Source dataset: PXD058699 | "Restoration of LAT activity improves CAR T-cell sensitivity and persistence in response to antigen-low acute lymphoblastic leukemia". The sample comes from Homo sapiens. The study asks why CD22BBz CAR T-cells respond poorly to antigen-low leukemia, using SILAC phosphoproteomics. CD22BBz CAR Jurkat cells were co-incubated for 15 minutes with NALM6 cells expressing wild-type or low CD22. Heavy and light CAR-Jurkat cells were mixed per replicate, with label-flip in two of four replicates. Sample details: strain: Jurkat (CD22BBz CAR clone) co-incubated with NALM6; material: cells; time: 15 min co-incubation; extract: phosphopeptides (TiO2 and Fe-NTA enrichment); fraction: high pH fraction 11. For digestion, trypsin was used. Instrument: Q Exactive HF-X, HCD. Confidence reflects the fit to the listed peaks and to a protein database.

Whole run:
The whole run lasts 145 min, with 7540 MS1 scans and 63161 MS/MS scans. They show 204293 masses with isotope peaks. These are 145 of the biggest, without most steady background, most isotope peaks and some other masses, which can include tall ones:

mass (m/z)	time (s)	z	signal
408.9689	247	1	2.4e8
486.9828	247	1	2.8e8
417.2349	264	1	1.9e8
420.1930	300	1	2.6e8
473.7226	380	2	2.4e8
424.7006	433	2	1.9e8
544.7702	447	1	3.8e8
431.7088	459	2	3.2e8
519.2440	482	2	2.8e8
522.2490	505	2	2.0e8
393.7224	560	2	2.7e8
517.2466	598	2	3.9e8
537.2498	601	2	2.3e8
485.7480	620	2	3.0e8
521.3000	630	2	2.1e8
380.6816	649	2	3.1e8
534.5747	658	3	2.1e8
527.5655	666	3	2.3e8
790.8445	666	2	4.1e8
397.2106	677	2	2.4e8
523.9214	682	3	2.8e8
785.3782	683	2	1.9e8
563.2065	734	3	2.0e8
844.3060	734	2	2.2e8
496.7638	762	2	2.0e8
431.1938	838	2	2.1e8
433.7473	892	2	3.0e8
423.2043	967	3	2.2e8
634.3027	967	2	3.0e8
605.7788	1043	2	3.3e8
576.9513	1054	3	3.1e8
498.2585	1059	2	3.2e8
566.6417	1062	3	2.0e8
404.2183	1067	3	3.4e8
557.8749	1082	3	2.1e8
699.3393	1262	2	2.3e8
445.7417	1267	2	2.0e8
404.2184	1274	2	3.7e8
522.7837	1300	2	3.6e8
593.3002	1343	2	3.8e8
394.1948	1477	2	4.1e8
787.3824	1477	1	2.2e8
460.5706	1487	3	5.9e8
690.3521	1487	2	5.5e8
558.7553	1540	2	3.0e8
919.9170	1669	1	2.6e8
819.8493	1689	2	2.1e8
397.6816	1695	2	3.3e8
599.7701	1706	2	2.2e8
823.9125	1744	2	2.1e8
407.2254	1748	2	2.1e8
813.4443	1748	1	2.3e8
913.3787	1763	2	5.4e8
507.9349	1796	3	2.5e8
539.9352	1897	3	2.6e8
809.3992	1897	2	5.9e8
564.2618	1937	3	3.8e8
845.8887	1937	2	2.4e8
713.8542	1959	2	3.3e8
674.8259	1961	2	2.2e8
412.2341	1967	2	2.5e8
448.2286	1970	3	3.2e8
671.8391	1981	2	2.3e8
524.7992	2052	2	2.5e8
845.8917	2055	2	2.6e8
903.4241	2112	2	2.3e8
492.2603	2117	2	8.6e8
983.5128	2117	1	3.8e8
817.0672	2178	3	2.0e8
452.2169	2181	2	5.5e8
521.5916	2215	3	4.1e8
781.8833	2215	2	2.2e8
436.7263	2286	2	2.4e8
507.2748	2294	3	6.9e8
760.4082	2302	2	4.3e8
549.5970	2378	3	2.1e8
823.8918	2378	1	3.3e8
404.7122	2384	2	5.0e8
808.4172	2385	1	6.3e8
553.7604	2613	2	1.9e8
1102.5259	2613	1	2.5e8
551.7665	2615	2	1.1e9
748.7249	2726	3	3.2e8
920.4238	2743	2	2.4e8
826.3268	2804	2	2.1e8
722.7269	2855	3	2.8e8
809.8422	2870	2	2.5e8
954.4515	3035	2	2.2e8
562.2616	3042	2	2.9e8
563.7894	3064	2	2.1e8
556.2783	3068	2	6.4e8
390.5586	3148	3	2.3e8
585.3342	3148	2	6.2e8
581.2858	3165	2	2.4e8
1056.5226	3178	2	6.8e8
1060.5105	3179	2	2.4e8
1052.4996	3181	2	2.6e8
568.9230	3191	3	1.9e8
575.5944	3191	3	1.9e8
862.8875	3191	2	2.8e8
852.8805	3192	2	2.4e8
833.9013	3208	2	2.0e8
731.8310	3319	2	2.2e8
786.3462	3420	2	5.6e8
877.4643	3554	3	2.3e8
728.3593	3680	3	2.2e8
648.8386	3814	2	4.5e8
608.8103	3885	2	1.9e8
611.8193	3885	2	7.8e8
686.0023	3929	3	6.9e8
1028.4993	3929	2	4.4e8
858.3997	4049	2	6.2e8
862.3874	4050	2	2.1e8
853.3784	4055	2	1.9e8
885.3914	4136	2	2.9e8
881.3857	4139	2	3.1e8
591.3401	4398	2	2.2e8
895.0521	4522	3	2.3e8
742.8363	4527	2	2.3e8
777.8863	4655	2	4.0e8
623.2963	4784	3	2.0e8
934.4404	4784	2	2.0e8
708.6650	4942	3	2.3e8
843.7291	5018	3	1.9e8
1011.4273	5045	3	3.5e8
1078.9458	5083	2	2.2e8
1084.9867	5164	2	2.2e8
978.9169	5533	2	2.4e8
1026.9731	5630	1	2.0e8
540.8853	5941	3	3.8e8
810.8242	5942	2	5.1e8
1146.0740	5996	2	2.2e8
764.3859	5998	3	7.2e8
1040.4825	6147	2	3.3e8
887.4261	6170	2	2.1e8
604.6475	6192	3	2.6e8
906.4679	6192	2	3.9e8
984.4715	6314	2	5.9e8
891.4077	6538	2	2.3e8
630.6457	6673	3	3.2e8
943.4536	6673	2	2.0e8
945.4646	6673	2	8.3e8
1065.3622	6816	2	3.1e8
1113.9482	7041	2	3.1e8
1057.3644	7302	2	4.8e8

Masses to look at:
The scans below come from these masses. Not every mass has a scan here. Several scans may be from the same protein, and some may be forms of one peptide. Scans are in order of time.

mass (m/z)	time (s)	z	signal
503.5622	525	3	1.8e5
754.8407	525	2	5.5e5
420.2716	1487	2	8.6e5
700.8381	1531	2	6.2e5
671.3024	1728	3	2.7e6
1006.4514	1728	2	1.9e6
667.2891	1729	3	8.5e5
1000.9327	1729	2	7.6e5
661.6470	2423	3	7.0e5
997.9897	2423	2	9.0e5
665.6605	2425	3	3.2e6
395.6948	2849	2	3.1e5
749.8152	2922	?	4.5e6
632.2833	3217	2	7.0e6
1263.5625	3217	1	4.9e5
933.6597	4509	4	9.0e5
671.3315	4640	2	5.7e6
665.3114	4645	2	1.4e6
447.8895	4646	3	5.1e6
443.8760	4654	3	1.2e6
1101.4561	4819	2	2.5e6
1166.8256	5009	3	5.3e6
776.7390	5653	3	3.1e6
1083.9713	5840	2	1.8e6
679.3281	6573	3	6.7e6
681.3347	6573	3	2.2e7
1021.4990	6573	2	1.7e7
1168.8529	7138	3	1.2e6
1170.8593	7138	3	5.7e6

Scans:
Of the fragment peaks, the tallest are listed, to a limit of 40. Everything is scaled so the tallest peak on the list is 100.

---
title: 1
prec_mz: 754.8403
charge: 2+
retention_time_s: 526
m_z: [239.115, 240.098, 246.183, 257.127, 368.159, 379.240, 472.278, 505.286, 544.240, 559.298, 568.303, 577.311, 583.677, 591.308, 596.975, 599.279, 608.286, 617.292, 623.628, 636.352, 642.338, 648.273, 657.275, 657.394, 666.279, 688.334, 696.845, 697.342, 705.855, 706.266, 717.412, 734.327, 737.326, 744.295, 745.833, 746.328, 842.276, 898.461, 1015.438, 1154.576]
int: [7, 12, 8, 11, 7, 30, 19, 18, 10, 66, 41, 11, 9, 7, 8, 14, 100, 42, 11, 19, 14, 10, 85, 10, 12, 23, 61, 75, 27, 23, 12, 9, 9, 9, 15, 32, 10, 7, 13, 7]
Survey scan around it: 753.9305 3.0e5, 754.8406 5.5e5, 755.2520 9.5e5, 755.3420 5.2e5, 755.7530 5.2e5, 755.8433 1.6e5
Rank 1: QQQQQQHGS(ph)PTR(+6), high
From: Protein FAM117B (FAM117B, Q6P1L5)
Annotation: 746.328 (prec-NH3^2) | 379.240 (y3) | 705.855 (prec-H3PO4^2) | 505.286 (y5-H3PO4) | 745.833 (prec-H2O^2) | 642.338 (y6-H3PO4) | 240.098 (b2-NH3) | 257.127 (b2) | 239.115 (b2-H2O) | 368.159 (b3-NH3) | 1154.576 (y10-H3PO4) | 898.461 (y8-H3PO4)

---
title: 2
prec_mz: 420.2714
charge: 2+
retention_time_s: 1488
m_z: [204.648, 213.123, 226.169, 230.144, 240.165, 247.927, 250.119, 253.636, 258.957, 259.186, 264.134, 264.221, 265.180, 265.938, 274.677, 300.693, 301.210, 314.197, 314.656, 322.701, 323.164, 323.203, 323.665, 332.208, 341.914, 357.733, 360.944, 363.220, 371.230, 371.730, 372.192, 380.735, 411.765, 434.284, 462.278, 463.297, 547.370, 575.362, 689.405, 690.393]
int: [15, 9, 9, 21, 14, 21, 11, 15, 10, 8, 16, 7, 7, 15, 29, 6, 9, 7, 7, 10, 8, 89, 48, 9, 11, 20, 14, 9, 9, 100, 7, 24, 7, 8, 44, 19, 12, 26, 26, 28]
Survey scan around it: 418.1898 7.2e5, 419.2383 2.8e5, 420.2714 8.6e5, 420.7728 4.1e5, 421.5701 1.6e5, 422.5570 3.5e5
Rank 1: LR(+6)GEINK(+4), high
From: RuvB-like 1 (RUVBL1, Q9Y265)
Annotation: 462.278 (b4) | 575.362 (b5) | 689.405 (b6) | 547.370 (a5) | 259.186 (b2-NH3) | 434.284 (a4) | 265.180 (y2) | 411.765 (prec-NH3^2)

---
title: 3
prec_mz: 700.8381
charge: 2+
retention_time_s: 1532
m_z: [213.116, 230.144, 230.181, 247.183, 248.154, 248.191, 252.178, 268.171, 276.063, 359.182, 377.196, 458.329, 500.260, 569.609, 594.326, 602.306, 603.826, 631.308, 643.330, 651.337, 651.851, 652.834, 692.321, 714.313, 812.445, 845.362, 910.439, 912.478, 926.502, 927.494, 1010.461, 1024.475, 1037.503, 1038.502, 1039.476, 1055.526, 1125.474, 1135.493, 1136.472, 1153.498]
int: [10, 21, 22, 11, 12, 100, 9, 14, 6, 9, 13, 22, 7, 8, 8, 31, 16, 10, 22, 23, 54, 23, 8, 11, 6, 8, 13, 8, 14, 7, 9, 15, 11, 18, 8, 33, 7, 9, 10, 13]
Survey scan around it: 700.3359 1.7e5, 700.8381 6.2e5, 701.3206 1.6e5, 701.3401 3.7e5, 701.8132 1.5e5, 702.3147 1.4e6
Rank 1: DK(+4)ENGNNS(ph)PLPK(+4), very high
From: Protein FAM117B (FAM117B, Q6P1L5)
Annotation: 248.191 (y2) | 651.851 (prec-H3PO4^2) | 1055.526 (b10-H3PO4) | 458.329 (y4) | 643.330 (y11^2) | 230.181 (y2-H2O) | 230.144 (b2-H2O) | 1024.475 (y9) | 926.502 (y9-H3PO4) | 910.439 (y8) | 1153.498 (b10) | 377.196 (b3) | 248.154 (b2) | 1136.472 (b10-NH3) | 1135.493 (b10-H2O) | 359.182 (b3-H2O) | 692.321 (prec-NH3^2) | 845.362 (b8-H3PO4) | 594.326 (y11-H3PO4^2) | 812.445 (y8-H3PO4)

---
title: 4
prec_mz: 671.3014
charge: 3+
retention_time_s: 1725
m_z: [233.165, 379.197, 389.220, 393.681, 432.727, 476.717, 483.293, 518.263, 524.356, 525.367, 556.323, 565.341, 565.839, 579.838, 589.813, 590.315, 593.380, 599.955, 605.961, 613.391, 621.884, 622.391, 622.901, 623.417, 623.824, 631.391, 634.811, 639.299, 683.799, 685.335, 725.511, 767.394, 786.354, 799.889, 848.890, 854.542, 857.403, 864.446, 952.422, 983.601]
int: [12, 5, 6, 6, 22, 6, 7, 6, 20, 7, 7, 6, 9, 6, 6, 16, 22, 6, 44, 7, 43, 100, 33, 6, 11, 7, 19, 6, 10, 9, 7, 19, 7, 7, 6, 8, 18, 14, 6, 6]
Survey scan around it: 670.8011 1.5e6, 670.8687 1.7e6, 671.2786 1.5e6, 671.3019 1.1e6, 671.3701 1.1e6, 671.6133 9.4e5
Rank 1: SIDTQTPGGADR(+6)GSNNS(ph)SR(+6), very low or SIDTQTPGGADR(+6)GSNNSS(ph)R(+6), very low or SIDTQTPGGADR(+6)GS(ph)NNSSR(+6), very low
From: Protein FAM117B (FAM117B, Q6P1L5), if the peptide is right
Annotation, assuming the first: 634.811 (y13-H3PO4^2) | 857.403 (b9) | 683.799 (y13^2) | 685.335 (y14-H3PO4^2) | 799.889 (y16-H3PO4^2) | 848.890 (y16^2) | 952.422 (y8-NH3)

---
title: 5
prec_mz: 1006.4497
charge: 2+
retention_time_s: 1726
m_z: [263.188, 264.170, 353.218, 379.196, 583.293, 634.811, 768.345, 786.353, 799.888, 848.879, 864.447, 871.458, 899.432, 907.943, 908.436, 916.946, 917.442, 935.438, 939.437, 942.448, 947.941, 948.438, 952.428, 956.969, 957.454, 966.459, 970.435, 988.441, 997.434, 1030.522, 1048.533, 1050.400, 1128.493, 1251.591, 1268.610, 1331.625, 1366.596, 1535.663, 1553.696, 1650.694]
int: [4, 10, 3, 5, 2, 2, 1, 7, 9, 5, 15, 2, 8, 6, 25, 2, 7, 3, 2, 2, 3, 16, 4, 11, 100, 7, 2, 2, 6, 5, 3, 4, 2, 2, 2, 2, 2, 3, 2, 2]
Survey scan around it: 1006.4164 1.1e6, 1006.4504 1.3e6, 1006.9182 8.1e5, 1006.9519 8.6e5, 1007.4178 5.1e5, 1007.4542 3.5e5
Rank 1: SIDTQTPGGADR(+6)GS(ph)NNSSR(+6), low
From: Protein FAM117B (FAM117B, Q6P1L5), if the peptide is right
Annotation: 957.454 (prec-H3PO4^2) | 799.888 (y16-H3PO4^2) | 997.434 (prec-H2O^2) | 848.879 (y16^2) | 1331.625 (b14-H3PO4) | 583.293 (y5) | 871.458 (y8-H3PO4) | 1366.596 (y13) | 1268.610 (y13-H3PO4) | 634.811 (y13-H3PO4^2)

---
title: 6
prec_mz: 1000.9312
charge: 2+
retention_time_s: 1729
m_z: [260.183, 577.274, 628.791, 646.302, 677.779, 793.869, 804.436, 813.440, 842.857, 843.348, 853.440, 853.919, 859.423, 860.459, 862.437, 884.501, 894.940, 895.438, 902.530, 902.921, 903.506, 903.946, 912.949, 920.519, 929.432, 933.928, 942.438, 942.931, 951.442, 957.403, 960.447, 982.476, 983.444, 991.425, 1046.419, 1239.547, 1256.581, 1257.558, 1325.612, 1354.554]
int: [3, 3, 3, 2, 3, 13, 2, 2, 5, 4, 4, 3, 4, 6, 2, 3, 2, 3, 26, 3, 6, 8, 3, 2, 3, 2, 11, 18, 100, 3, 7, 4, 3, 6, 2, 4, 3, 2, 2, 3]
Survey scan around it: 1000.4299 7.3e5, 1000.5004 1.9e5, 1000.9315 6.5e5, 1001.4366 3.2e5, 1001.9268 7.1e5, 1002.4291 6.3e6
Rank 1: SIDTQTPGGADRGS(ph)NNSSR with an M+1 precursor, moderate or SIDTQTPGGADRGSNNS(ph)SR with an M+1 precursor, very low
From: Protein FAM117B (FAM117B, Q6P1L5), if the peptide is right
Annotation, assuming the first: 951.442 (prec-H3PO4^2) | 793.869 (y16-H3PO4^2) | 991.425 (prec-H2O^2) | 842.857 (y16^2) | 859.423 (y8-H3PO4) | 1239.547 (b13-NH3) | 577.274 (y5) | 1256.581 (b13) | 1354.554 (y13) | 628.791 (b13^2) | 957.403 (y8) | 677.779 (y13^2) | 646.302 (b6) | 1325.612 (b14-H3PO4)

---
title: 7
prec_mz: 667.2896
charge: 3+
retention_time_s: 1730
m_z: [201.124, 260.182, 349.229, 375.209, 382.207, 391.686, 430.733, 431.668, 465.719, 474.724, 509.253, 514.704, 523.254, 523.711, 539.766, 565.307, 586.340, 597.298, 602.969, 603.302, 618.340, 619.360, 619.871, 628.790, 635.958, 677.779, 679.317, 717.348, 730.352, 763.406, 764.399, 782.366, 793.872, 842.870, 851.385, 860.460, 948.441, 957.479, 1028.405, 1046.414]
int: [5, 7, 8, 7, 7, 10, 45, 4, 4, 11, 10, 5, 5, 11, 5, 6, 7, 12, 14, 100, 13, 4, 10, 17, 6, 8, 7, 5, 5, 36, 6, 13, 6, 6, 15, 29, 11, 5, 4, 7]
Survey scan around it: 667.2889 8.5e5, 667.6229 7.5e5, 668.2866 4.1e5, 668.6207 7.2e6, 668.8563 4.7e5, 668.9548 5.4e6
Rank 1: SIDTQTPGGADRGSNNS(ph)SR, very low or SIDTQTPGGADRGSNNSS(ph)R, very low or SIDTQTPGGADRGS(ph)NNSSR, very low
From: Protein FAM117B (FAM117B, Q6P1L5)
Annotation, assuming the first: 628.790 (b13^2) | 851.385 (y17-H3PO4^2) | 782.366 (b8-H2O) | 677.779 (y13^2) | 679.317 (y14-H3PO4^2) | 842.870 (y16^2) | 793.872 (y16-H3PO4^2) | 201.124 (b2)

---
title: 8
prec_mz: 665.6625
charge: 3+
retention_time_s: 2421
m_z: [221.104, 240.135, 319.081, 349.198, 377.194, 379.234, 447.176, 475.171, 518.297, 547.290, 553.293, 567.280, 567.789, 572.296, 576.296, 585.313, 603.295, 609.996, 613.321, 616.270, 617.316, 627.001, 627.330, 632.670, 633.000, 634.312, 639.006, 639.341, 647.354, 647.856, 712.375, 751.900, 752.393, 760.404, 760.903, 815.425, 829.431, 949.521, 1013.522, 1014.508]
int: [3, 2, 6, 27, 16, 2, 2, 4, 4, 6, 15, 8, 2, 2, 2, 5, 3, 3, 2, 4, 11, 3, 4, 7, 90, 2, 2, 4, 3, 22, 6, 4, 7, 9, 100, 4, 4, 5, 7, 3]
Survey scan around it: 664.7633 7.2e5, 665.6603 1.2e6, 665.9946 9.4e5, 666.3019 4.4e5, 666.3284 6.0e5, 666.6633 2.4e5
Rank 1: S(ph)LGHPEPLSNGR(+6)PQGNSR(+6), high
From: Presenilin-1 (PSEN1, P49768)
Annotation: 760.903 (y14^2) | 633.000 (prec-H3PO4^3) | 647.856 (y12^2) | 377.194 (b4-H3PO4) | 553.293 (y15^3) | 752.393 (y14-NH3^2) | 712.375 (y13^2) | 475.171 (b4) | 751.900 (y14-H2O^2) | 829.431 (y15^2) | 639.341 (y12-NH3^2) | 603.295 (b6-H3PO4) | 609.996 (y17^3) | 1014.508 (b10-H3PO4) | 240.135 (b3-H3PO4) | 572.296 (y16^3) | 447.176 (a4)

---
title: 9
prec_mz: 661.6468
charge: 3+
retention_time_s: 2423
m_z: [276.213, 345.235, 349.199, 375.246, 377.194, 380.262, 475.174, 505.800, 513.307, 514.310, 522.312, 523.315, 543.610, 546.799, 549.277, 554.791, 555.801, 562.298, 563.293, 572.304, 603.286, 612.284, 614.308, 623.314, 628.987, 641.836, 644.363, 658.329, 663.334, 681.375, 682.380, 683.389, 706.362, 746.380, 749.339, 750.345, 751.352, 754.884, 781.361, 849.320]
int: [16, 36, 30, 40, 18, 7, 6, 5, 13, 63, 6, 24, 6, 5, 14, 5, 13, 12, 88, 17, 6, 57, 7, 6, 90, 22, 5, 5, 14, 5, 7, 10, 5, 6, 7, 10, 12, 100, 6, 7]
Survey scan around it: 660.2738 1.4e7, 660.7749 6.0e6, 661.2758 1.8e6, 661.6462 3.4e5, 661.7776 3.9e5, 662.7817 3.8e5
Against scan 8, this peptide measures about 12.05 Da lighter. Shared peaks include scan 8's b4. Shifted by that mass, divided by the ion's charge: that scan's y12^2 to 641.836, y13^2 to 706.362, y14^2 to 754.884, y15^3 to 549.277.
Rank 1: S(ph)LGHPEPLSNGRPQGNSR, low
From: Presenilin-1 (PSEN1, P49768), if the peptide is right
Annotation: 754.884 (y14^2) | 628.987 (prec-H3PO4^3) | 641.836 (y12^2) | 377.194 (b4-H3PO4) | 549.277 (y15^3) | 603.286 (b6-H3PO4) | 475.174 (b4) | 658.329 (y6) | 706.362 (y13^2)

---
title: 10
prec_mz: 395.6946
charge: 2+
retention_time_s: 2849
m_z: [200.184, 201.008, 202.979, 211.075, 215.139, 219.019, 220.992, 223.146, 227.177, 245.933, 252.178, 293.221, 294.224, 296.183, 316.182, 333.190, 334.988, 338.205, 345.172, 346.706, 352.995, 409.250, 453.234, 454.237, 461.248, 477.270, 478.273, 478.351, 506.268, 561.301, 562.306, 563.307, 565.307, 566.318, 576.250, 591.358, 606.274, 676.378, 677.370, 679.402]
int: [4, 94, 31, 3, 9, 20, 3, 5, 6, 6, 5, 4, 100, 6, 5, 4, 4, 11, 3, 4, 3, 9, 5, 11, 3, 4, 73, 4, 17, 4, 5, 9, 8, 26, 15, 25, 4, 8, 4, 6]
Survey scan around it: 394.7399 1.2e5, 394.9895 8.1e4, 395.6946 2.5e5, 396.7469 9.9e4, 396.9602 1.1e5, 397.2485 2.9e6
Rank 1: LTPPS(ph)PV, moderate
From: Protein phosphatase 1 regulatory subunit 35 (PPP1R35, Q8TAP8), if the peptide is right
Annotation: 478.273 (b5-H3PO4) | 576.250 (b5) | 409.250 (b4) | 215.139 (b2) | 346.706 (prec-H3PO4^2)

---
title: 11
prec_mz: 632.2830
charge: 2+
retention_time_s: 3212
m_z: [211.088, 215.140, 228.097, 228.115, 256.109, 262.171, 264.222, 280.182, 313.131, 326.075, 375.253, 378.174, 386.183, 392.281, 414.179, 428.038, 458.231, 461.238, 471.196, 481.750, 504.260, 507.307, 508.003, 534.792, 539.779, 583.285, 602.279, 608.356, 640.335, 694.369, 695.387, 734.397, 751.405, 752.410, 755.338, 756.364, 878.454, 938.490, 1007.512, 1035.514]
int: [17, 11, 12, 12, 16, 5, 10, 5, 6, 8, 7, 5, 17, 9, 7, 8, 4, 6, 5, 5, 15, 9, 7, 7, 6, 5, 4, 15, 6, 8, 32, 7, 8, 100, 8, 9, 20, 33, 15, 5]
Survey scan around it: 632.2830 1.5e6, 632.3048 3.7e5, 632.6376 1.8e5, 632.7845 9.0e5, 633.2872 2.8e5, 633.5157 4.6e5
Rank 1: SAS(ph)WGSTDQLK(+4), very high
From: Protein FAM117B (FAM117B, Q6P1L5)
Annotation: 752.410 (y7) | 938.490 (y8) | 695.387 (y6) | 504.260 (y9-H3PO4^2) | 608.356 (y5) | 1007.512 (y9-H3PO4) | 228.097 (b3-H3PO4) | 264.222 (y2) | 392.281 (y3) | 507.307 (y4) | 326.075 (b3) | 375.253 (y3-NH3) | 414.179 (b4-H3PO4) | 734.397 (y7-H2O) | 539.779 (y10-H3PO4^2) | 461.238 (y8-NH3^2) | 471.196 (b5-H3PO4)

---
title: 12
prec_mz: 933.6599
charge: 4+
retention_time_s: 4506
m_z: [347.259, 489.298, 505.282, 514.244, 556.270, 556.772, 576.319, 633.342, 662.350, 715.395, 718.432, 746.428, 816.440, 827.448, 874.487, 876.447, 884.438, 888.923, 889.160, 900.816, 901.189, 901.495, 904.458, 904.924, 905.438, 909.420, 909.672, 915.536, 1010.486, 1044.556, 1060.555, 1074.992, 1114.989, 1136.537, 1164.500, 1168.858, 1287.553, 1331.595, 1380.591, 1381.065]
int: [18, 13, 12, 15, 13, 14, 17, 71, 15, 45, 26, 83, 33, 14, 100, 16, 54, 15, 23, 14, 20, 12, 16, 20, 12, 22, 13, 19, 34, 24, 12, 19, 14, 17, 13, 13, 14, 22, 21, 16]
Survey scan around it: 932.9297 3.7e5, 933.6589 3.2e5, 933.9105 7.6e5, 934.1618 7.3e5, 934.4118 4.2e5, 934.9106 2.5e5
Rank 1: AR(+6)EAAAGIQWS(ph)EEET(ph)EDEEEEK(+4)EVTPESGPPK(+4), high
From: 28S rRNA (cytosine(4447)-C(5))-methyltransferase (NOP2, P46087)
Annotation: 874.487 (b9) | 746.428 (b8) | 633.342 (b7) | 715.395 (y7) | 1010.486 (y18-H3PO4^2) | 816.440 (y8) | 718.432 (a8) | 1044.556 (y10) | 1380.591 (y23-H3PO4^2) | 1074.992 (y19-H3PO4^2) | 576.319 (b6) | 1287.553 (y22-H3PO4^2) | 1114.989 (y19-H2O^2) | 489.298 (y5) | 1060.555 (b10) | 505.282 (b5)

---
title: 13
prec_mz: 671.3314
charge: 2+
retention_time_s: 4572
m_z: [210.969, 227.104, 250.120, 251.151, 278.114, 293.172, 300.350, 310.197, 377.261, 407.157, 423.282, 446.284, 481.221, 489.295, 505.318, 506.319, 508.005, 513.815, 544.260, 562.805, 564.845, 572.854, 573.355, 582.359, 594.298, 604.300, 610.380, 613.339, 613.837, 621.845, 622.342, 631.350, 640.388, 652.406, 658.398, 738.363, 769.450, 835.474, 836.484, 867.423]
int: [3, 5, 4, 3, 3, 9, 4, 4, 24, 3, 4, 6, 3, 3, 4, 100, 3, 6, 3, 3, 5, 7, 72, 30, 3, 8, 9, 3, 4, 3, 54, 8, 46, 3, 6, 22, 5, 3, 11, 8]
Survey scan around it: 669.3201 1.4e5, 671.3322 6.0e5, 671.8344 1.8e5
Rank 1: FR(+6)LT(ph)PPS(ph)PVR(+6), very high
From: Protein phosphatase 1 regulatory subunit 35 (PPP1R35, Q8TAP8)
Annotation: 506.319 (b4-H3PO4) | 622.342 (prec-H3PO4^2) | 640.388 (y6-H3PO4) | 377.261 (y3) | 738.363 (y6) | 293.172 (b2-NH3) | 867.423 (b7-H3PO4) | 604.300 (b4) | 446.284 (y4-H3PO4) | 423.282 (b3) | 310.197 (b2) | 544.260 (y4)

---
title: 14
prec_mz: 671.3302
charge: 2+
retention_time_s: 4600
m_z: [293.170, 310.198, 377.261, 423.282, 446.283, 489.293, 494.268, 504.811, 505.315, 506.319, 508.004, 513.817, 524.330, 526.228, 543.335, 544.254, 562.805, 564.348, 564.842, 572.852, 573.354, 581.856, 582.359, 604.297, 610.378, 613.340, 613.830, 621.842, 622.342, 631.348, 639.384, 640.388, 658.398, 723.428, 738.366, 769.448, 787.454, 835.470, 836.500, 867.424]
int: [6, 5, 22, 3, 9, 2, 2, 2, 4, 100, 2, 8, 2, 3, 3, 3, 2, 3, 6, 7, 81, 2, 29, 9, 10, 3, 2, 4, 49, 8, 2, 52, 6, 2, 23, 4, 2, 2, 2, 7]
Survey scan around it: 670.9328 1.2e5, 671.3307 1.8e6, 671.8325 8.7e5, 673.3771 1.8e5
Same precursor as scan 13 and at about the same time. The peaks in common include that scan's b2, b3, b4, y3, y4 and y6.
Rank 1: FR(+6)LT(ph)PPS(ph)PVR(+6), very high
From: Protein phosphatase 1 regulatory subunit 35 (PPP1R35, Q8TAP8)
Annotation: 506.319 (b4-H3PO4) | 640.388 (y6-H3PO4) | 622.342 (prec-H3PO4^2) | 738.366 (y6) | 377.261 (y3) | 446.283 (y4-H3PO4) | 604.297 (b4) | 867.424 (b7-H3PO4) | 293.170 (b2-NH3) | 310.198 (b2) | 544.254 (y4) | 423.282 (b3) | 543.335 (y5-H3PO4)

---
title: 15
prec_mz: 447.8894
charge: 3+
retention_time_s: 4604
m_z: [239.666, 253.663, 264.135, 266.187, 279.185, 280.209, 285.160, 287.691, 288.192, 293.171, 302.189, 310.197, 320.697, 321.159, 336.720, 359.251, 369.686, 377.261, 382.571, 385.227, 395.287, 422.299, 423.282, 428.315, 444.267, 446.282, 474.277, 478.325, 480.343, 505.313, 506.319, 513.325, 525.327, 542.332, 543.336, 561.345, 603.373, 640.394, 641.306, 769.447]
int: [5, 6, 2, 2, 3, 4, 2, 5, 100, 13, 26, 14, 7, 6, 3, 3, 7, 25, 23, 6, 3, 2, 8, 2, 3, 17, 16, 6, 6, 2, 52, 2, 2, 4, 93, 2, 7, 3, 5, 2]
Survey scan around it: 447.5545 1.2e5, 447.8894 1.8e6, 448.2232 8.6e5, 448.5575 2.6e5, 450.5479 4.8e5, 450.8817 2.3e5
Same neutral mass as scan 14, at another charge and at about the same time. Shared peaks include that scan's b2, b3 and y3.
Rank 1: FR(+6)LT(ph)PPS(ph)PVR(+6), very high
From: Protein phosphatase 1 regulatory subunit 35 (PPP1R35, Q8TAP8)
Annotation: 543.336 (y5-H3PO4) | 506.319 (b4-H3PO4) | 302.189 (b5-H3PO4^2) | 377.261 (y3) | 446.282 (y4-H3PO4) | 310.197 (b2) | 293.171 (b2-NH3) | 423.282 (b3) | 320.697 (y6-H3PO4^2) | 369.686 (y6^2) | 603.373 (b5-H3PO4) | 321.159 (y5^2) | 253.663 (b4-H3PO4^2) | 641.306 (y5) | 280.209 (y2) | 395.287 (a3) | 640.394 (y6-H3PO4) | 359.251 (y3-H2O)

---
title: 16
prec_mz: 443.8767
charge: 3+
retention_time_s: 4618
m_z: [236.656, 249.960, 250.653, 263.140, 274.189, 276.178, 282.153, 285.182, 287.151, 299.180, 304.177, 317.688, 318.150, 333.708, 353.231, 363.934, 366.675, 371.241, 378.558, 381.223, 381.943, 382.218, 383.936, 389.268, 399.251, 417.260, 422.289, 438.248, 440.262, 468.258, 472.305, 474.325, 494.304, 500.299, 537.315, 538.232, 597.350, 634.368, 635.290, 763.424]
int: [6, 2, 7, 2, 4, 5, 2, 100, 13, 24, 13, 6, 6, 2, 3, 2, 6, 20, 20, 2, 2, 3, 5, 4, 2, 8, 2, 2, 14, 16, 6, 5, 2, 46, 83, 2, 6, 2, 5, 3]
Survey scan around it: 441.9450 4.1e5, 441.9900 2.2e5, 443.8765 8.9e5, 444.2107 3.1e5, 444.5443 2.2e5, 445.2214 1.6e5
Rank 1: FRLT(ph)PPS(ph)PVR, very high
From: Protein phosphatase 1 regulatory subunit 35 (PPP1R35, Q8TAP8)
Annotation: 537.315 (y5-H3PO4) | 500.299 (b4-H3PO4) | 299.180 (b5-H3PO4^2) | 371.241 (y3) | 440.262 (y4-H3PO4) | 304.177 (b2) | 287.151 (b2-NH3) | 417.260 (b3) | 250.653 (b4-H3PO4^2) | 318.150 (y5^2) | 317.688 (y6-H3PO4^2) | 597.350 (b5-H3PO4) | 366.675 (y6^2) | 635.290 (y5) | 276.178 (a2) | 274.189 (y2) | 389.268 (a3) | 353.231 (y3-H2O) | 634.368 (y6-H3PO4) | 538.232 (y4) | 399.251 (b3-H2O)

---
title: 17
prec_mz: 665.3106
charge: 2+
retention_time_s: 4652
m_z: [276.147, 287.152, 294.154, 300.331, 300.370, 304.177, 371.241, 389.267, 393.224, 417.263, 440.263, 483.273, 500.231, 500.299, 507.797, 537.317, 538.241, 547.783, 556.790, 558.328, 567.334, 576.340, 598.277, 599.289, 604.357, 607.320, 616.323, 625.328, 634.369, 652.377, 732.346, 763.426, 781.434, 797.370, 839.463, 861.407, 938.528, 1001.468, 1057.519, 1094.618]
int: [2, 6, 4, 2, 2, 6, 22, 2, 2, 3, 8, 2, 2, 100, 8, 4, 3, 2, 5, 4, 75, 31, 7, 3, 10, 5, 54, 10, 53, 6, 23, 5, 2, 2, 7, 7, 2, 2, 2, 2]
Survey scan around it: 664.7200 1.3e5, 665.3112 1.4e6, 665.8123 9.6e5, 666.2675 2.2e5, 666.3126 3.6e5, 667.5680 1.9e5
Same neutral mass as scan 16, at another charge. Recurring here: scan 16's b2, b3, y3 and y4.
Rank 1: FRLT(ph)PPS(ph)PVR, very high
From: Protein phosphatase 1 regulatory subunit 35 (PPP1R35, Q8TAP8)
Annotation: 500.299 (b4-H3PO4) | 616.323 (prec-H3PO4^2) | 634.369 (y6-H3PO4) | 732.346 (y6) | 371.241 (y3) | 440.263 (y4-H3PO4) | 598.277 (b4) | 861.407 (b7-H3PO4) | 304.177 (b2) | 287.152 (b2-NH3) | 537.317 (y5-H3PO4) | 417.263 (b3) | 538.241 (y4) | 389.267 (a3) | 1057.519 (b9-H3PO4)

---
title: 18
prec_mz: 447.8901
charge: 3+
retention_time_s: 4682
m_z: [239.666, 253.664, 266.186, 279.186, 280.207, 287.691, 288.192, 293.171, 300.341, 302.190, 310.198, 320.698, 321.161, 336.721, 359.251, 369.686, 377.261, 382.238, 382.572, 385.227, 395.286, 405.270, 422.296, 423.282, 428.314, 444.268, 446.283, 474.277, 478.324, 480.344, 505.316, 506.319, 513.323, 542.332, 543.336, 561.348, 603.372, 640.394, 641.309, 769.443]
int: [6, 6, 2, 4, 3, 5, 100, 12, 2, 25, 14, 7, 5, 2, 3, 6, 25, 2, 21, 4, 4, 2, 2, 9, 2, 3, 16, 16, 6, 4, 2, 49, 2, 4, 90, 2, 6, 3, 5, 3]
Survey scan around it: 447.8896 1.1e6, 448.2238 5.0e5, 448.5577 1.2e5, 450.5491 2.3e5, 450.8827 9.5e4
The same neutral mass as scan 13, in a different charge state, but 2 min later. The peaks in common include scan 13's b2, b3 and y3.
Rank 1: FR(+6)LT(ph)PPS(ph)PVR(+6), very high
From: Protein phosphatase 1 regulatory subunit 35 (PPP1R35, Q8TAP8)
Annotation: 543.336 (y5-H3PO4) | 506.319 (b4-H3PO4) | 302.190 (b5-H3PO4^2) | 377.261 (y3) | 446.283 (y4-H3PO4) | 310.198 (b2) | 293.171 (b2-NH3) | 423.282 (b3) | 320.698 (y6-H3PO4^2) | 603.372 (b5-H3PO4) | 253.664 (b4-H3PO4^2) | 369.686 (y6^2) | 321.161 (y5^2) | 641.309 (y5) | 395.286 (a3) | 280.207 (y2) | 359.251 (y3-H2O) | 640.394 (y6-H3PO4) | 405.270 (b3-H2O)

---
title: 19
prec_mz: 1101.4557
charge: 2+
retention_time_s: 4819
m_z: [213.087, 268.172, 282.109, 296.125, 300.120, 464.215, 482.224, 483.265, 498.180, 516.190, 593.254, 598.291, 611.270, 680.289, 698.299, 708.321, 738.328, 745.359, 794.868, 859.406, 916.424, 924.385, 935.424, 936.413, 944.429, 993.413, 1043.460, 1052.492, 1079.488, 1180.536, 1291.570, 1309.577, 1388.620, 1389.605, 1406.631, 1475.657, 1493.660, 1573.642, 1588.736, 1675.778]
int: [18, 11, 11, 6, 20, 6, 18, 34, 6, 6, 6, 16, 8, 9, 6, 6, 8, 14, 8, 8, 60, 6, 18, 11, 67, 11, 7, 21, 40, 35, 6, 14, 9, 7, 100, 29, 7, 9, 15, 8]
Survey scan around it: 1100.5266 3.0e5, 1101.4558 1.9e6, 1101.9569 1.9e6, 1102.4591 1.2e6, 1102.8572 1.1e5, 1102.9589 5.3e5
Rank 1: DTPDSLS(ph)PETYGNFDSQSR(+6), very high
From: Protein Hook homolog 2 (HOOK2, Q96ED9)
Annotation: 1406.631 (y12) | 944.429 (y17-H3PO4^2) | 916.424 (y8) | 1079.488 (y9) | 1180.536 (y10) | 483.265 (y4) | 1475.657 (y13-H3PO4) | 300.120 (int. PDS) | 213.087 (int. PD) | 598.291 (y5) | 1588.736 (y14-H3PO4) | 745.359 (y6) | 1309.577 (y11) | 268.172 (y2) | 993.413 (y17^2) | 282.109 (int. PDS-H2O) | 1573.642 (y13) | 1388.620 (y12-H2O) | 859.406 (y7) | 1675.778 (y15-H3PO4) | 794.868 (y14-H3PO4^2) | 611.270 (b6-H2O) | 738.328 (y13-H3PO4^2) | 1389.605 (y12-NH3) | 296.125 (b3-H2O) | 1291.570 (y11-H2O) | 698.299 (b7-H3PO4) | 498.180 (b5-H2O) | 516.190 (b5)

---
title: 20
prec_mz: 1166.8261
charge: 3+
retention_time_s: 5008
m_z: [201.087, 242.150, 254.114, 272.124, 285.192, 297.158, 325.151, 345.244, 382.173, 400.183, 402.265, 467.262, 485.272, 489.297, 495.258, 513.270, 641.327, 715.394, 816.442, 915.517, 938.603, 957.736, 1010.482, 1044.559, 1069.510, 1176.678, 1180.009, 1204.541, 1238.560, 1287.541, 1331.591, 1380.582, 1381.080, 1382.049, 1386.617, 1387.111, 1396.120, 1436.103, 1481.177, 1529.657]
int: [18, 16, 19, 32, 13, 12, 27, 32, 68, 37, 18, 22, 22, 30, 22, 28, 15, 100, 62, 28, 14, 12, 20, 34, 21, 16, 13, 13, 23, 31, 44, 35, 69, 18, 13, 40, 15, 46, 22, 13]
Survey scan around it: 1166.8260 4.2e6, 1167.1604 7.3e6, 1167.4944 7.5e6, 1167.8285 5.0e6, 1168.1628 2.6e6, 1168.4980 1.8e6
Against scan 12, this peptide measures about 233.15 Da lighter. The peaks in common include that scan's y5, y7, y8 and y10. Moved by the same mass: that scan's b5 to 272.124 (b3 here), b7 to 400.183 (b5 here), b8 to 513.270 (b6 here), b9 to 641.327 (b7 here).
Rank 1: EAAAGIQWS(ph)EEET(ph)EDEEEEK(+4)EVTPESGPPK(+4), very high
From: 28S rRNA (cytosine(4447)-C(5))-methyltransferase (NOP2, P46087)
Annotation: 715.394 (y7) | 1381.080 (y23-H3PO4^2+i) | 382.173 (b5-H2O) | 816.442 (y8) | 400.183 (b5) | 1380.582 (y23-H3PO4^2) | 1044.559 (y10) | 345.244 (y3) | 272.124 (b3) | 1287.541 (y22-H3PO4^2) | 489.297 (y5) | 915.517 (y9) | 513.270 (b6) | 325.151 (b4-H2O) | 485.272 (a6) | 495.258 (b6-H2O) | 1010.482 (y18-H3PO4^2) | 254.114 (b3-H2O) | 402.265 (y4) | 201.087 (b2) | 242.150 (int. IQ) | 1176.678 (y11) | 641.327 (b7) | 1180.009 (y20-NH3^2) | 1529.657 (y26-H3PO4^2)

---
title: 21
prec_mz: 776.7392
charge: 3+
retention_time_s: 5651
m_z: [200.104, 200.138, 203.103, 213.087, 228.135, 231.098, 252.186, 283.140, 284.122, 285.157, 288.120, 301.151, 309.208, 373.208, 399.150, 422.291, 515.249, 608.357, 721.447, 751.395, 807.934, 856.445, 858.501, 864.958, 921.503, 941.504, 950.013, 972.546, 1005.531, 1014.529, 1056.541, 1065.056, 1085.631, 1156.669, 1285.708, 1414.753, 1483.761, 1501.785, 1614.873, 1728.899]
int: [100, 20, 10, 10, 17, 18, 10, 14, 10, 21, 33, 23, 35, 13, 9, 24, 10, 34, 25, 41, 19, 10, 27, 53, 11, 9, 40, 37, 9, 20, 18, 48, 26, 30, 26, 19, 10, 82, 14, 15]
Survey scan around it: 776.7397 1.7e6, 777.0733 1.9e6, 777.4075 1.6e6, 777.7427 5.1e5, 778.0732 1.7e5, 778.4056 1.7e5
Rank 1: AQTEGINISEEALNHLGEIGTK(+4), very high
From: RuvB-like 1 (RUVBL1, Q9Y265)
Annotation: 200.104 (b2) | 1501.785 (y14) | 864.958 (y16^2) | 1065.056 (y20^2) | 751.395 (y14^2) | 950.013 (y18^2) | 972.546 (y9) | 309.208 (y3) | 608.357 (y6) | 288.120 (int. TEG) | 1156.669 (y11) | 858.501 (y8) | 1285.708 (y12) | 1085.631 (y10) | 721.447 (y7) | 422.291 (y4) | 301.151 (b3) | 285.157 (int. GIN) | 1014.529 (y19^2) | 807.934 (y15^2) | 1414.753 (y13) | 231.098 (int. TE) | 1056.541 (y20-NH3^2) | 228.135 (int. IN) | 1728.899 (y16) | 283.140 (b3-H2O) | 1614.873 (y15) | 921.503 (y17^2) | 213.087 (int. TE-H2O) | 856.445 (y16-NH3^2) | 1483.761 (y14-H2O) | 284.122 (b3-NH3) | 203.103 (int. TE-CO) | 252.186 (y2) | 1005.531 (y19-H2O^2) | 941.504 (y18-NH3^2)

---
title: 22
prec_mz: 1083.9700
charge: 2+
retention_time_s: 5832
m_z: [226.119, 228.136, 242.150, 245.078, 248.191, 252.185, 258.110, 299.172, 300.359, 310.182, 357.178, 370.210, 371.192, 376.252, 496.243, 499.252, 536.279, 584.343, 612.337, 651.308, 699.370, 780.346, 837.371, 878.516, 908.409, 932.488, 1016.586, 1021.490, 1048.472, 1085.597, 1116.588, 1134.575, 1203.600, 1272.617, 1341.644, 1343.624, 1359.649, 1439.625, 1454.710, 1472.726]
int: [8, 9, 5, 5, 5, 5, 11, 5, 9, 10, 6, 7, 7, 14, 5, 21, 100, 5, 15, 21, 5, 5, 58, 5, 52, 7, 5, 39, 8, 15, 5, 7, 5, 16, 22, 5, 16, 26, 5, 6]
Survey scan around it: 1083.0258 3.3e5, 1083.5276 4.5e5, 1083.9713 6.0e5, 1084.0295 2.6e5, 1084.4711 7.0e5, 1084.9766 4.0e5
Rank 1: AAVQELSS(ph)S(ph)ILAGEDPEER(+6), moderate or AAVQELS(ph)SS(ph)ILAGEDPEER(+6), very low or AAVQELS(ph)S(ph)SILAGEDPEER(+6), very low
From: Presenilin-1 (PSEN1, P49768)
Annotation, assuming the first: 536.279 (y4) | 837.371 (y7) | 908.409 (y8) | 1021.490 (y9) | 651.308 (y5) | 499.252 (b5) | 612.337 (b6) | 258.110 (int. QE) | 310.182 (y2) | 228.136 (int. VQ) | 1048.472 (b10-H3PO4) | 370.210 (b4) | 371.192 (int. QEL) | 1134.575 (y10) | 357.178 (int. VQE) | 242.150 (b3) | 584.343 (a6) | 780.346 (y6) | 299.172 (int. AVQ) | 1203.600 (y11-H3PO4) | 699.370 (b7) | 245.078 (int. ED)

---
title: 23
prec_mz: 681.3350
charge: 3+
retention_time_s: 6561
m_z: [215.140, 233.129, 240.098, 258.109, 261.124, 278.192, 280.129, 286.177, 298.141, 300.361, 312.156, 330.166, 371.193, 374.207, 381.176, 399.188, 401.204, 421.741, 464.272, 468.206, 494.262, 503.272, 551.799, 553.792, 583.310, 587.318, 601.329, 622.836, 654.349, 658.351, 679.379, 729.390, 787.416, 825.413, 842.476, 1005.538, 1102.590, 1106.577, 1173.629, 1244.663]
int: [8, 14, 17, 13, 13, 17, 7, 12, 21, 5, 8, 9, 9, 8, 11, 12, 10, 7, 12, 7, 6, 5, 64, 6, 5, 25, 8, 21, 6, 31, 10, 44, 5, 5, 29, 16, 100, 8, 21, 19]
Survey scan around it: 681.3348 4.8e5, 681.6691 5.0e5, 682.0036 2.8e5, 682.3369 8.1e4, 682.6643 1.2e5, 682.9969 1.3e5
Rank 1: TS(ph)SLDTLAAPYLAGHWPR(+6), low or TSS(ph)LDTLAAPYLAGHWPR(+6), low or T(ph)SSLDTLAAPYLAGHWPR(+6), very low
From: Protein FAM117B (FAM117B, Q6P1L5)
Annotation, assuming the first: 1102.590 (y9) | 551.799 (y9^2) | 729.390 (y6) | 658.351 (y5) | 842.476 (y7) | 587.318 (y10^2) | 1173.629 (y10) | 622.836 (y11^2) | 1244.663 (y11) | 278.192 (y2) | 1005.538 (y8) | 233.129 (int. PY-CO) | 258.109 (b3-H3PO4) | 261.124 (int. PY) | 464.272 (y3) | 286.177 (int. TLA) | 679.379 (y12^2) | 401.204 (int. DTLA) | 330.166 (int. LDT) | 371.193 (b4-H3PO4) | 215.140 (int. TL) | 374.207 (int. PYL) | 312.156 (int. LDT-H2O) | 601.329 (y4) | 421.741 (y7^2) | 503.272 (y8^2) | 787.416 (y14^2)

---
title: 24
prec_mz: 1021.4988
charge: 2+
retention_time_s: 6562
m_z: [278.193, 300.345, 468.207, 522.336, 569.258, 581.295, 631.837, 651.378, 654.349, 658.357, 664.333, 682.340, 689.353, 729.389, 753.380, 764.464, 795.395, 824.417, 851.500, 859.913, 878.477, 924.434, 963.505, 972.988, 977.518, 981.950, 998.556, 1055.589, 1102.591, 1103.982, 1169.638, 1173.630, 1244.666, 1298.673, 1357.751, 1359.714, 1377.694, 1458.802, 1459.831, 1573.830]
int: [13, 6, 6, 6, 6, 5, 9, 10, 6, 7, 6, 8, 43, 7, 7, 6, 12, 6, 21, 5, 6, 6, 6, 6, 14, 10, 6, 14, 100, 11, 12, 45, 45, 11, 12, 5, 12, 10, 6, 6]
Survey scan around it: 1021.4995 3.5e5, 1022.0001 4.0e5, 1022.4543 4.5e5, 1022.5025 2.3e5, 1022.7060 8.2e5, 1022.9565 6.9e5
Rank 1: TSS(ph)LDTLAAPYLAGHWPR(+6), low or T(ph)SSLDTLAAPYLAGHWPR(+6), very low or TS(ph)SLDTLAAPYLAGHWPR(+6), very low
From: Protein FAM117B (FAM117B, Q6P1L5)
Annotation, assuming the first: 1102.591 (y9) | 1244.666 (y11) | 1173.630 (y10) | 278.193 (y2) | 1357.751 (y12) | 1458.802 (y13) | 658.357 (y5) | 729.389 (y6) | 1573.830 (y14) | 878.477 (y16-H3PO4^2)

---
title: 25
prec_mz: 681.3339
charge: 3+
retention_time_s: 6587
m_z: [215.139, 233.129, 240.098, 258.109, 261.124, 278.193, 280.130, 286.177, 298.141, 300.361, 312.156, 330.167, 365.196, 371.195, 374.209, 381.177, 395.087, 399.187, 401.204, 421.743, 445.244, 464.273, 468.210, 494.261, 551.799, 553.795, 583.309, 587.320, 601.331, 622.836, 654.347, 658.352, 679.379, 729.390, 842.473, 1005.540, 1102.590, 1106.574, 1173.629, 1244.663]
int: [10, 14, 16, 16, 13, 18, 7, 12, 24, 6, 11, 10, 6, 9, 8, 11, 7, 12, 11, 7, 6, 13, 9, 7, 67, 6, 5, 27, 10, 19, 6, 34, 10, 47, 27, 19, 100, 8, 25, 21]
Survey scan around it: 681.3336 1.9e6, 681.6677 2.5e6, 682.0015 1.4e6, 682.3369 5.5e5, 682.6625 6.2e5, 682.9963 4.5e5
Rank 1: TSS(ph)LDTLAAPYLAGHWPR(+6), low or TS(ph)SLDTLAAPYLAGHWPR(+6), low or T(ph)SSLDTLAAPYLAGHWPR(+6), very low
From: Protein FAM117B (FAM117B, Q6P1L5)
Annotation, assuming the first: 1102.590 (y9) | 551.799 (y9^2) | 729.390 (y6) | 658.352 (y5) | 842.473 (y7) | 587.320 (y10^2) | 1173.629 (y10) | 1244.663 (y11) | 622.836 (y11^2) | 1005.540 (y8) | 278.193 (y2) | 258.109 (b3-H3PO4) | 233.129 (int. PY-CO) | 261.124 (int. PY) | 464.273 (y3) | 286.177 (int. TLA) | 312.156 (int. LDT-H2O) | 401.204 (int. DTLA) | 330.167 (int. LDT) | 215.139 (int. TL) | 601.331 (y4) | 679.379 (y12^2) | 371.195 (b4-H3PO4) | 374.209 (int. PYL) | 421.743 (y7^2) | 365.196 (y6^2) | 445.244 (int. APYL)

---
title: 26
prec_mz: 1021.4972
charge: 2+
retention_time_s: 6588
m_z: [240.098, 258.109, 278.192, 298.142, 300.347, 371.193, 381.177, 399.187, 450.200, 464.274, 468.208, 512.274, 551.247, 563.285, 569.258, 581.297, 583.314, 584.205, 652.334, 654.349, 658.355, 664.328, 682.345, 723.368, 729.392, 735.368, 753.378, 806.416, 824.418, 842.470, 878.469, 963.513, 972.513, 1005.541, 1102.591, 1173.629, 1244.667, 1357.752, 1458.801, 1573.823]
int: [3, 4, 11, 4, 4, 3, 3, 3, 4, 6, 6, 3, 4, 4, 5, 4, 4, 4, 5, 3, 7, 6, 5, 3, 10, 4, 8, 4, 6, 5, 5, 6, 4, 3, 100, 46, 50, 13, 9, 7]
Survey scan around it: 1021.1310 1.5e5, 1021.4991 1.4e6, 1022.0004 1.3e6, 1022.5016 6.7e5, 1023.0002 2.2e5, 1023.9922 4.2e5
Rank 1: TSS(ph)LDTLAAPYLAGHWPR(+6), moderate or TS(ph)SLDTLAAPYLAGHWPR(+6), very low or T(ph)SSLDTLAAPYLAGHWPR(+6), very low
From: Protein FAM117B (FAM117B, Q6P1L5)
Annotation, assuming the first: 1102.591 (y9) | 1244.667 (y11) | 1173.629 (y10) | 1357.752 (y12) | 278.192 (y2) | 729.392 (y6) | 1458.801 (y13) | 1573.823 (y14) | 658.355 (y5) | 464.274 (y3) | 842.470 (y7) | 878.469 (y16-H3PO4^2) | 972.513 (prec-H3PO4^2) | 258.109 (b3-H3PO4) | 371.193 (b4-H3PO4) | 1005.541 (y8)

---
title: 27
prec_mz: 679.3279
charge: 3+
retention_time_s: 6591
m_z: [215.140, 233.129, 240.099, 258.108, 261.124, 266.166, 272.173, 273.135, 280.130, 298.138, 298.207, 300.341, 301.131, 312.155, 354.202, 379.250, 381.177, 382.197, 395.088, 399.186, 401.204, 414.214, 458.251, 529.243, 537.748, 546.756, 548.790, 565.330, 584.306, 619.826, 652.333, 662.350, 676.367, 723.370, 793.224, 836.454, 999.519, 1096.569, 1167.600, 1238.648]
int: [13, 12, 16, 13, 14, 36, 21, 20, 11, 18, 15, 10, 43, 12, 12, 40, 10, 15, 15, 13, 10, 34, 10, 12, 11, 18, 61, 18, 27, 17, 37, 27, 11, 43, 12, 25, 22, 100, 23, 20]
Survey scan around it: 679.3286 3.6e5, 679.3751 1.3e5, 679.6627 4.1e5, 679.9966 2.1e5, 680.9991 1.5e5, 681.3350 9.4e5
Rank 1: TSS(ph)LDTLAAPYLAGHWPR, low or TS(ph)SLDTLAAPYLAGHWPR, very low or T(ph)SSLDTLAAPYLAGHWPR, very low or TSSLDT(ph)LAAPYLAGHWPR, very low
From: Protein FAM117B (FAM117B, Q6P1L5)
Annotation, assuming the first: 1096.569 (y9) | 548.790 (y9^2) | 723.370 (y6) | 652.333 (y5) | 584.306 (y10^2) | 836.454 (y7) | 1167.600 (y10) | 999.519 (y8) | 272.173 (y2) | 1238.648 (y11) | 619.826 (y11^2) | 261.124 (int. PY) | 258.108 (b3-H3PO4) | 215.140 (int. TL) | 233.129 (int. PY-CO) | 676.367 (y12^2) | 458.251 (y3) | 401.204 (int. DTLA)

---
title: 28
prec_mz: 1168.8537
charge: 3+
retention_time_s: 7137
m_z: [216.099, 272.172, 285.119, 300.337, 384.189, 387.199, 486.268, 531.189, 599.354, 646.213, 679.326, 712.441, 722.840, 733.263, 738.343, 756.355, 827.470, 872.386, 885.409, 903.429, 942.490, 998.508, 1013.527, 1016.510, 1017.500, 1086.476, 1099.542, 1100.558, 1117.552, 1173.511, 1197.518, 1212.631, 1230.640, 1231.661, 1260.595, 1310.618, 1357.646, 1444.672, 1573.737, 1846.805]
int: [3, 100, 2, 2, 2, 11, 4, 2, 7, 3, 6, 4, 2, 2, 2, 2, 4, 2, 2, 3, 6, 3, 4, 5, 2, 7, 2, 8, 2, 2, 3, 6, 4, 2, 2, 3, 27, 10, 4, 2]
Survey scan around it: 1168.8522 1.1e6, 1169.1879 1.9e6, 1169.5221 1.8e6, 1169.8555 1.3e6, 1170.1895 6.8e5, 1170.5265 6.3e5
Rank 1: SQSVS(ph)PTSFLTISNEGSEESPC(cam)SADDLLVDPR, low or SQS(ph)VSPTSFLTISNEGSEESPC(cam)SADDLLVDPR, very low or SQSVSPTS(ph)FLTISNEGSEESPC(cam)SADDLLVDPR, very low
From: Protein FAM117B (FAM117B, Q6P1L5)
Annotation, assuming the first: 272.172 (y2) | 1357.646 (y12) | 387.199 (y3) | 1444.672 (y13) | 1100.558 (y10) | 599.354 (y5) | 942.490 (y8) | 679.326 (y12^2) | 1016.510 (b10-H3PO4) | 1230.640 (b12-H3PO4) | 1013.527 (y9) | 827.470 (y7) | 486.268 (y4) | 712.441 (y6) | 1573.737 (y14) | 1197.518 (b11-H2O) | 216.099 (b2) | 903.429 (b9-H3PO4) | 646.213 (int. PC(cam)SADD) | 1310.618 (b12-H2O) | 1260.595 (y11) | 285.119 (b3-H2O) | 384.189 (b4-H2O) | 1117.552 (b11-H3PO4) | 722.840 (y13^2) | 756.355 (b8-H3PO4) | 1846.805 (y17) | 531.189 (int. PC(cam)SAD)

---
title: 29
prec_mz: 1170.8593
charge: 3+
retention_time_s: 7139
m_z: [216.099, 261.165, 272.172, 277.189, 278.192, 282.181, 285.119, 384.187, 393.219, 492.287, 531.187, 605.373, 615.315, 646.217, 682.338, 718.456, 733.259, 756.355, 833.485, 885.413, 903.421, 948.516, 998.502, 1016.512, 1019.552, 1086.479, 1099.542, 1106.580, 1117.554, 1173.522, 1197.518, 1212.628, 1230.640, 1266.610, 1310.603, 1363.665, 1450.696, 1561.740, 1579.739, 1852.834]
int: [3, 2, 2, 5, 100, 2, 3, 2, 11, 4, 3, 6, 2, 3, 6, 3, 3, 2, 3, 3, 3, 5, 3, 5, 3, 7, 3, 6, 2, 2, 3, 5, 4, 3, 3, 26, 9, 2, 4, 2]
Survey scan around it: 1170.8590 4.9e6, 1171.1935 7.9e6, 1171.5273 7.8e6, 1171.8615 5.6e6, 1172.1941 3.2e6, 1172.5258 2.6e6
Rank 1: SQSVS(ph)PTSFLTISNEGSEESPC(cam)SADDLLVDPR(+6), low or SQS(ph)VSPTSFLTISNEGSEESPC(cam)SADDLLVDPR(+6), very low or SQSVSPTS(ph)FLTISNEGSEESPC(cam)SADDLLVDPR(+6), very low or SQSVSPT(ph)SFLTISNEGSEESPC(cam)SADDLLVDPR(+6), very low
From: Protein FAM117B (FAM117B, Q6P1L5)
Annotation, assuming the first: 278.192 (y2) | 1363.665 (y12) | 393.219 (y3) | 1450.696 (y13) | 605.373 (y5) | 682.338 (y12^2) | 1106.580 (y10) | 948.516 (y8) | 1016.512 (b10-H3PO4) | 1230.640 (b12-H3PO4) | 492.287 (y4) | 1579.739 (y14) | 718.456 (y6) | 216.099 (b2) | 1019.552 (y9) | 833.485 (y7) | 1310.603 (b12-H2O) | 646.217 (int. PC(cam)SADD) | 285.119 (b3-H2O) | 1266.610 (y11) | 531.187 (int. PC(cam)SAD) | 903.421 (b9-H3PO4) | 1197.518 (b11-H2O) | 1117.554 (b11-H3PO4) | 1852.834 (y17) | 384.187 (b4-H2O) | 756.355 (b8-H3PO4) | 1561.740 (y14-H2O) | 261.165 (y2-NH3)

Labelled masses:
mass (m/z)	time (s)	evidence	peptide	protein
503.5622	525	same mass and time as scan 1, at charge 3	QQQQQQHGS(ph)PTR(+6)	FAM117B
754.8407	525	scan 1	QQQQQQHGS(ph)PTR(+6)	FAM117B
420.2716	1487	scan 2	LR(+6)GEINK(+4)	RUVBL1
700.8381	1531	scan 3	DK(+4)ENGNNS(ph)PLPK(+4)	FAM117B
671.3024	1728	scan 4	SIDTQTPGGADR(+6)GSNNS(ph)SR(+6) (only a guess)	FAM117B, if the peptide is right
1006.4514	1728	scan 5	SIDTQTPGGADR(+6)GS(ph)NNSSR(+6) (uncertain)	FAM117B, if the peptide is right
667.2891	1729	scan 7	SIDTQTPGGADRGSNNS(ph)SR (site uncertain)	FAM117B
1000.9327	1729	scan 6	SIDTQTPGGADRGS(ph)NNSSR with an M+1 precursor (uncertain)	FAM117B, if the peptide is right
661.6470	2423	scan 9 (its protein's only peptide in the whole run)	S(ph)LGHPEPLSNGRPQGNSR (uncertain)	PSEN1, if the peptide is right (rests on one peptide)
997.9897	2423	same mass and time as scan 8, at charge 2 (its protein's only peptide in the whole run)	S(ph)LGHPEPLSNGR(+6)PQGNSR(+6)	PSEN1 (rests on one peptide)
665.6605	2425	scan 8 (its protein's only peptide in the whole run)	S(ph)LGHPEPLSNGR(+6)PQGNSR(+6)	PSEN1 (rests on one peptide)
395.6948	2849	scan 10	LTPPS(ph)PV (uncertain)	PPP1R35, if the peptide is right
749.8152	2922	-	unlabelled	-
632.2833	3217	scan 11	SAS(ph)WGSTDQLK(+4)	FAM117B
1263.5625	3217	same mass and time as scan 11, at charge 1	SAS(ph)WGSTDQLK(+4)	FAM117B
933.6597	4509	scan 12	AR(+6)EAAAGIQWS(ph)EEET(ph)EDEEEEK(+4)EVTPESGPPK(+4)	NOP2
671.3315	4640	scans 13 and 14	FR(+6)LT(ph)PPS(ph)PVR(+6)	PPP1R35
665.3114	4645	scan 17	FRLT(ph)PPS(ph)PVR	PPP1R35
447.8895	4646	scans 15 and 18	FR(+6)LT(ph)PPS(ph)PVR(+6)	PPP1R35
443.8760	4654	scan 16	FRLT(ph)PPS(ph)PVR	PPP1R35
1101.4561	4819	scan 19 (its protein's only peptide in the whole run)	DTPDSLS(ph)PETYGNFDSQSR(+6)	HOOK2 (rests on one peptide)
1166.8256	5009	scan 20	EAAAGIQWS(ph)EEET(ph)EDEEEEK(+4)EVTPESGPPK(+4)	NOP2
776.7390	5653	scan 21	AQTEGINISEEALNHLGEIGTK(+4)	RUVBL1
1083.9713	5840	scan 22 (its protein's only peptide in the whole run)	AAVQELSS(ph)S(ph)ILAGEDPEER(+6) (site uncertain)	PSEN1 (rests on one peptide)
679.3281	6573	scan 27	TSS(ph)LDTLAAPYLAGHWPR (site uncertain)	FAM117B
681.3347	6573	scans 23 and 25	TS(ph)SLDTLAAPYLAGHWPR(+6) (site uncertain)	FAM117B
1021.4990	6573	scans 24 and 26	TSS(ph)LDTLAAPYLAGHWPR(+6) (site uncertain)	FAM117B
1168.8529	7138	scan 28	SQSVS(ph)PTSFLTISNEGSEESPC(cam)SADDLLVDPR (site uncertain)	FAM117B
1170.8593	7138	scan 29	SQSVS(ph)PTSFLTISNEGSEESPC(cam)SADDLLVDPR(+6) (site uncertain)	FAM117B

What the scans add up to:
- Scans 1, 3, 7, 11, 23, 24, 25, 26, 27, 28 and 29: 6 peptides of Protein FAM117B (FAM117B, Q6P1L5). These scans cover residues 45-56, 218-235, 271-281 and 391-453 of its 589 residues. Scans 4, 5 and 6 may belong here too.
- Scans 2 and 21: 2 peptides of RuvB-like 1 (RUVBL1, Q9Y265). These scans cover residues 275-281 and 379-400 of its 456 residues.
- Scans 8 and 22: 2 peptides of Presenilin-1 (PSEN1, P49768). These scans cover residues 43-60 and 359-377 of its 467 residues. Scan 9 may belong here too.
- Scans 12 and 20: 2 peptides of 28S rRNA (cytosine(4447)-C(5))-methyltransferase (NOP2, P46087). These scans cover residues 171-202 of its 812 residues.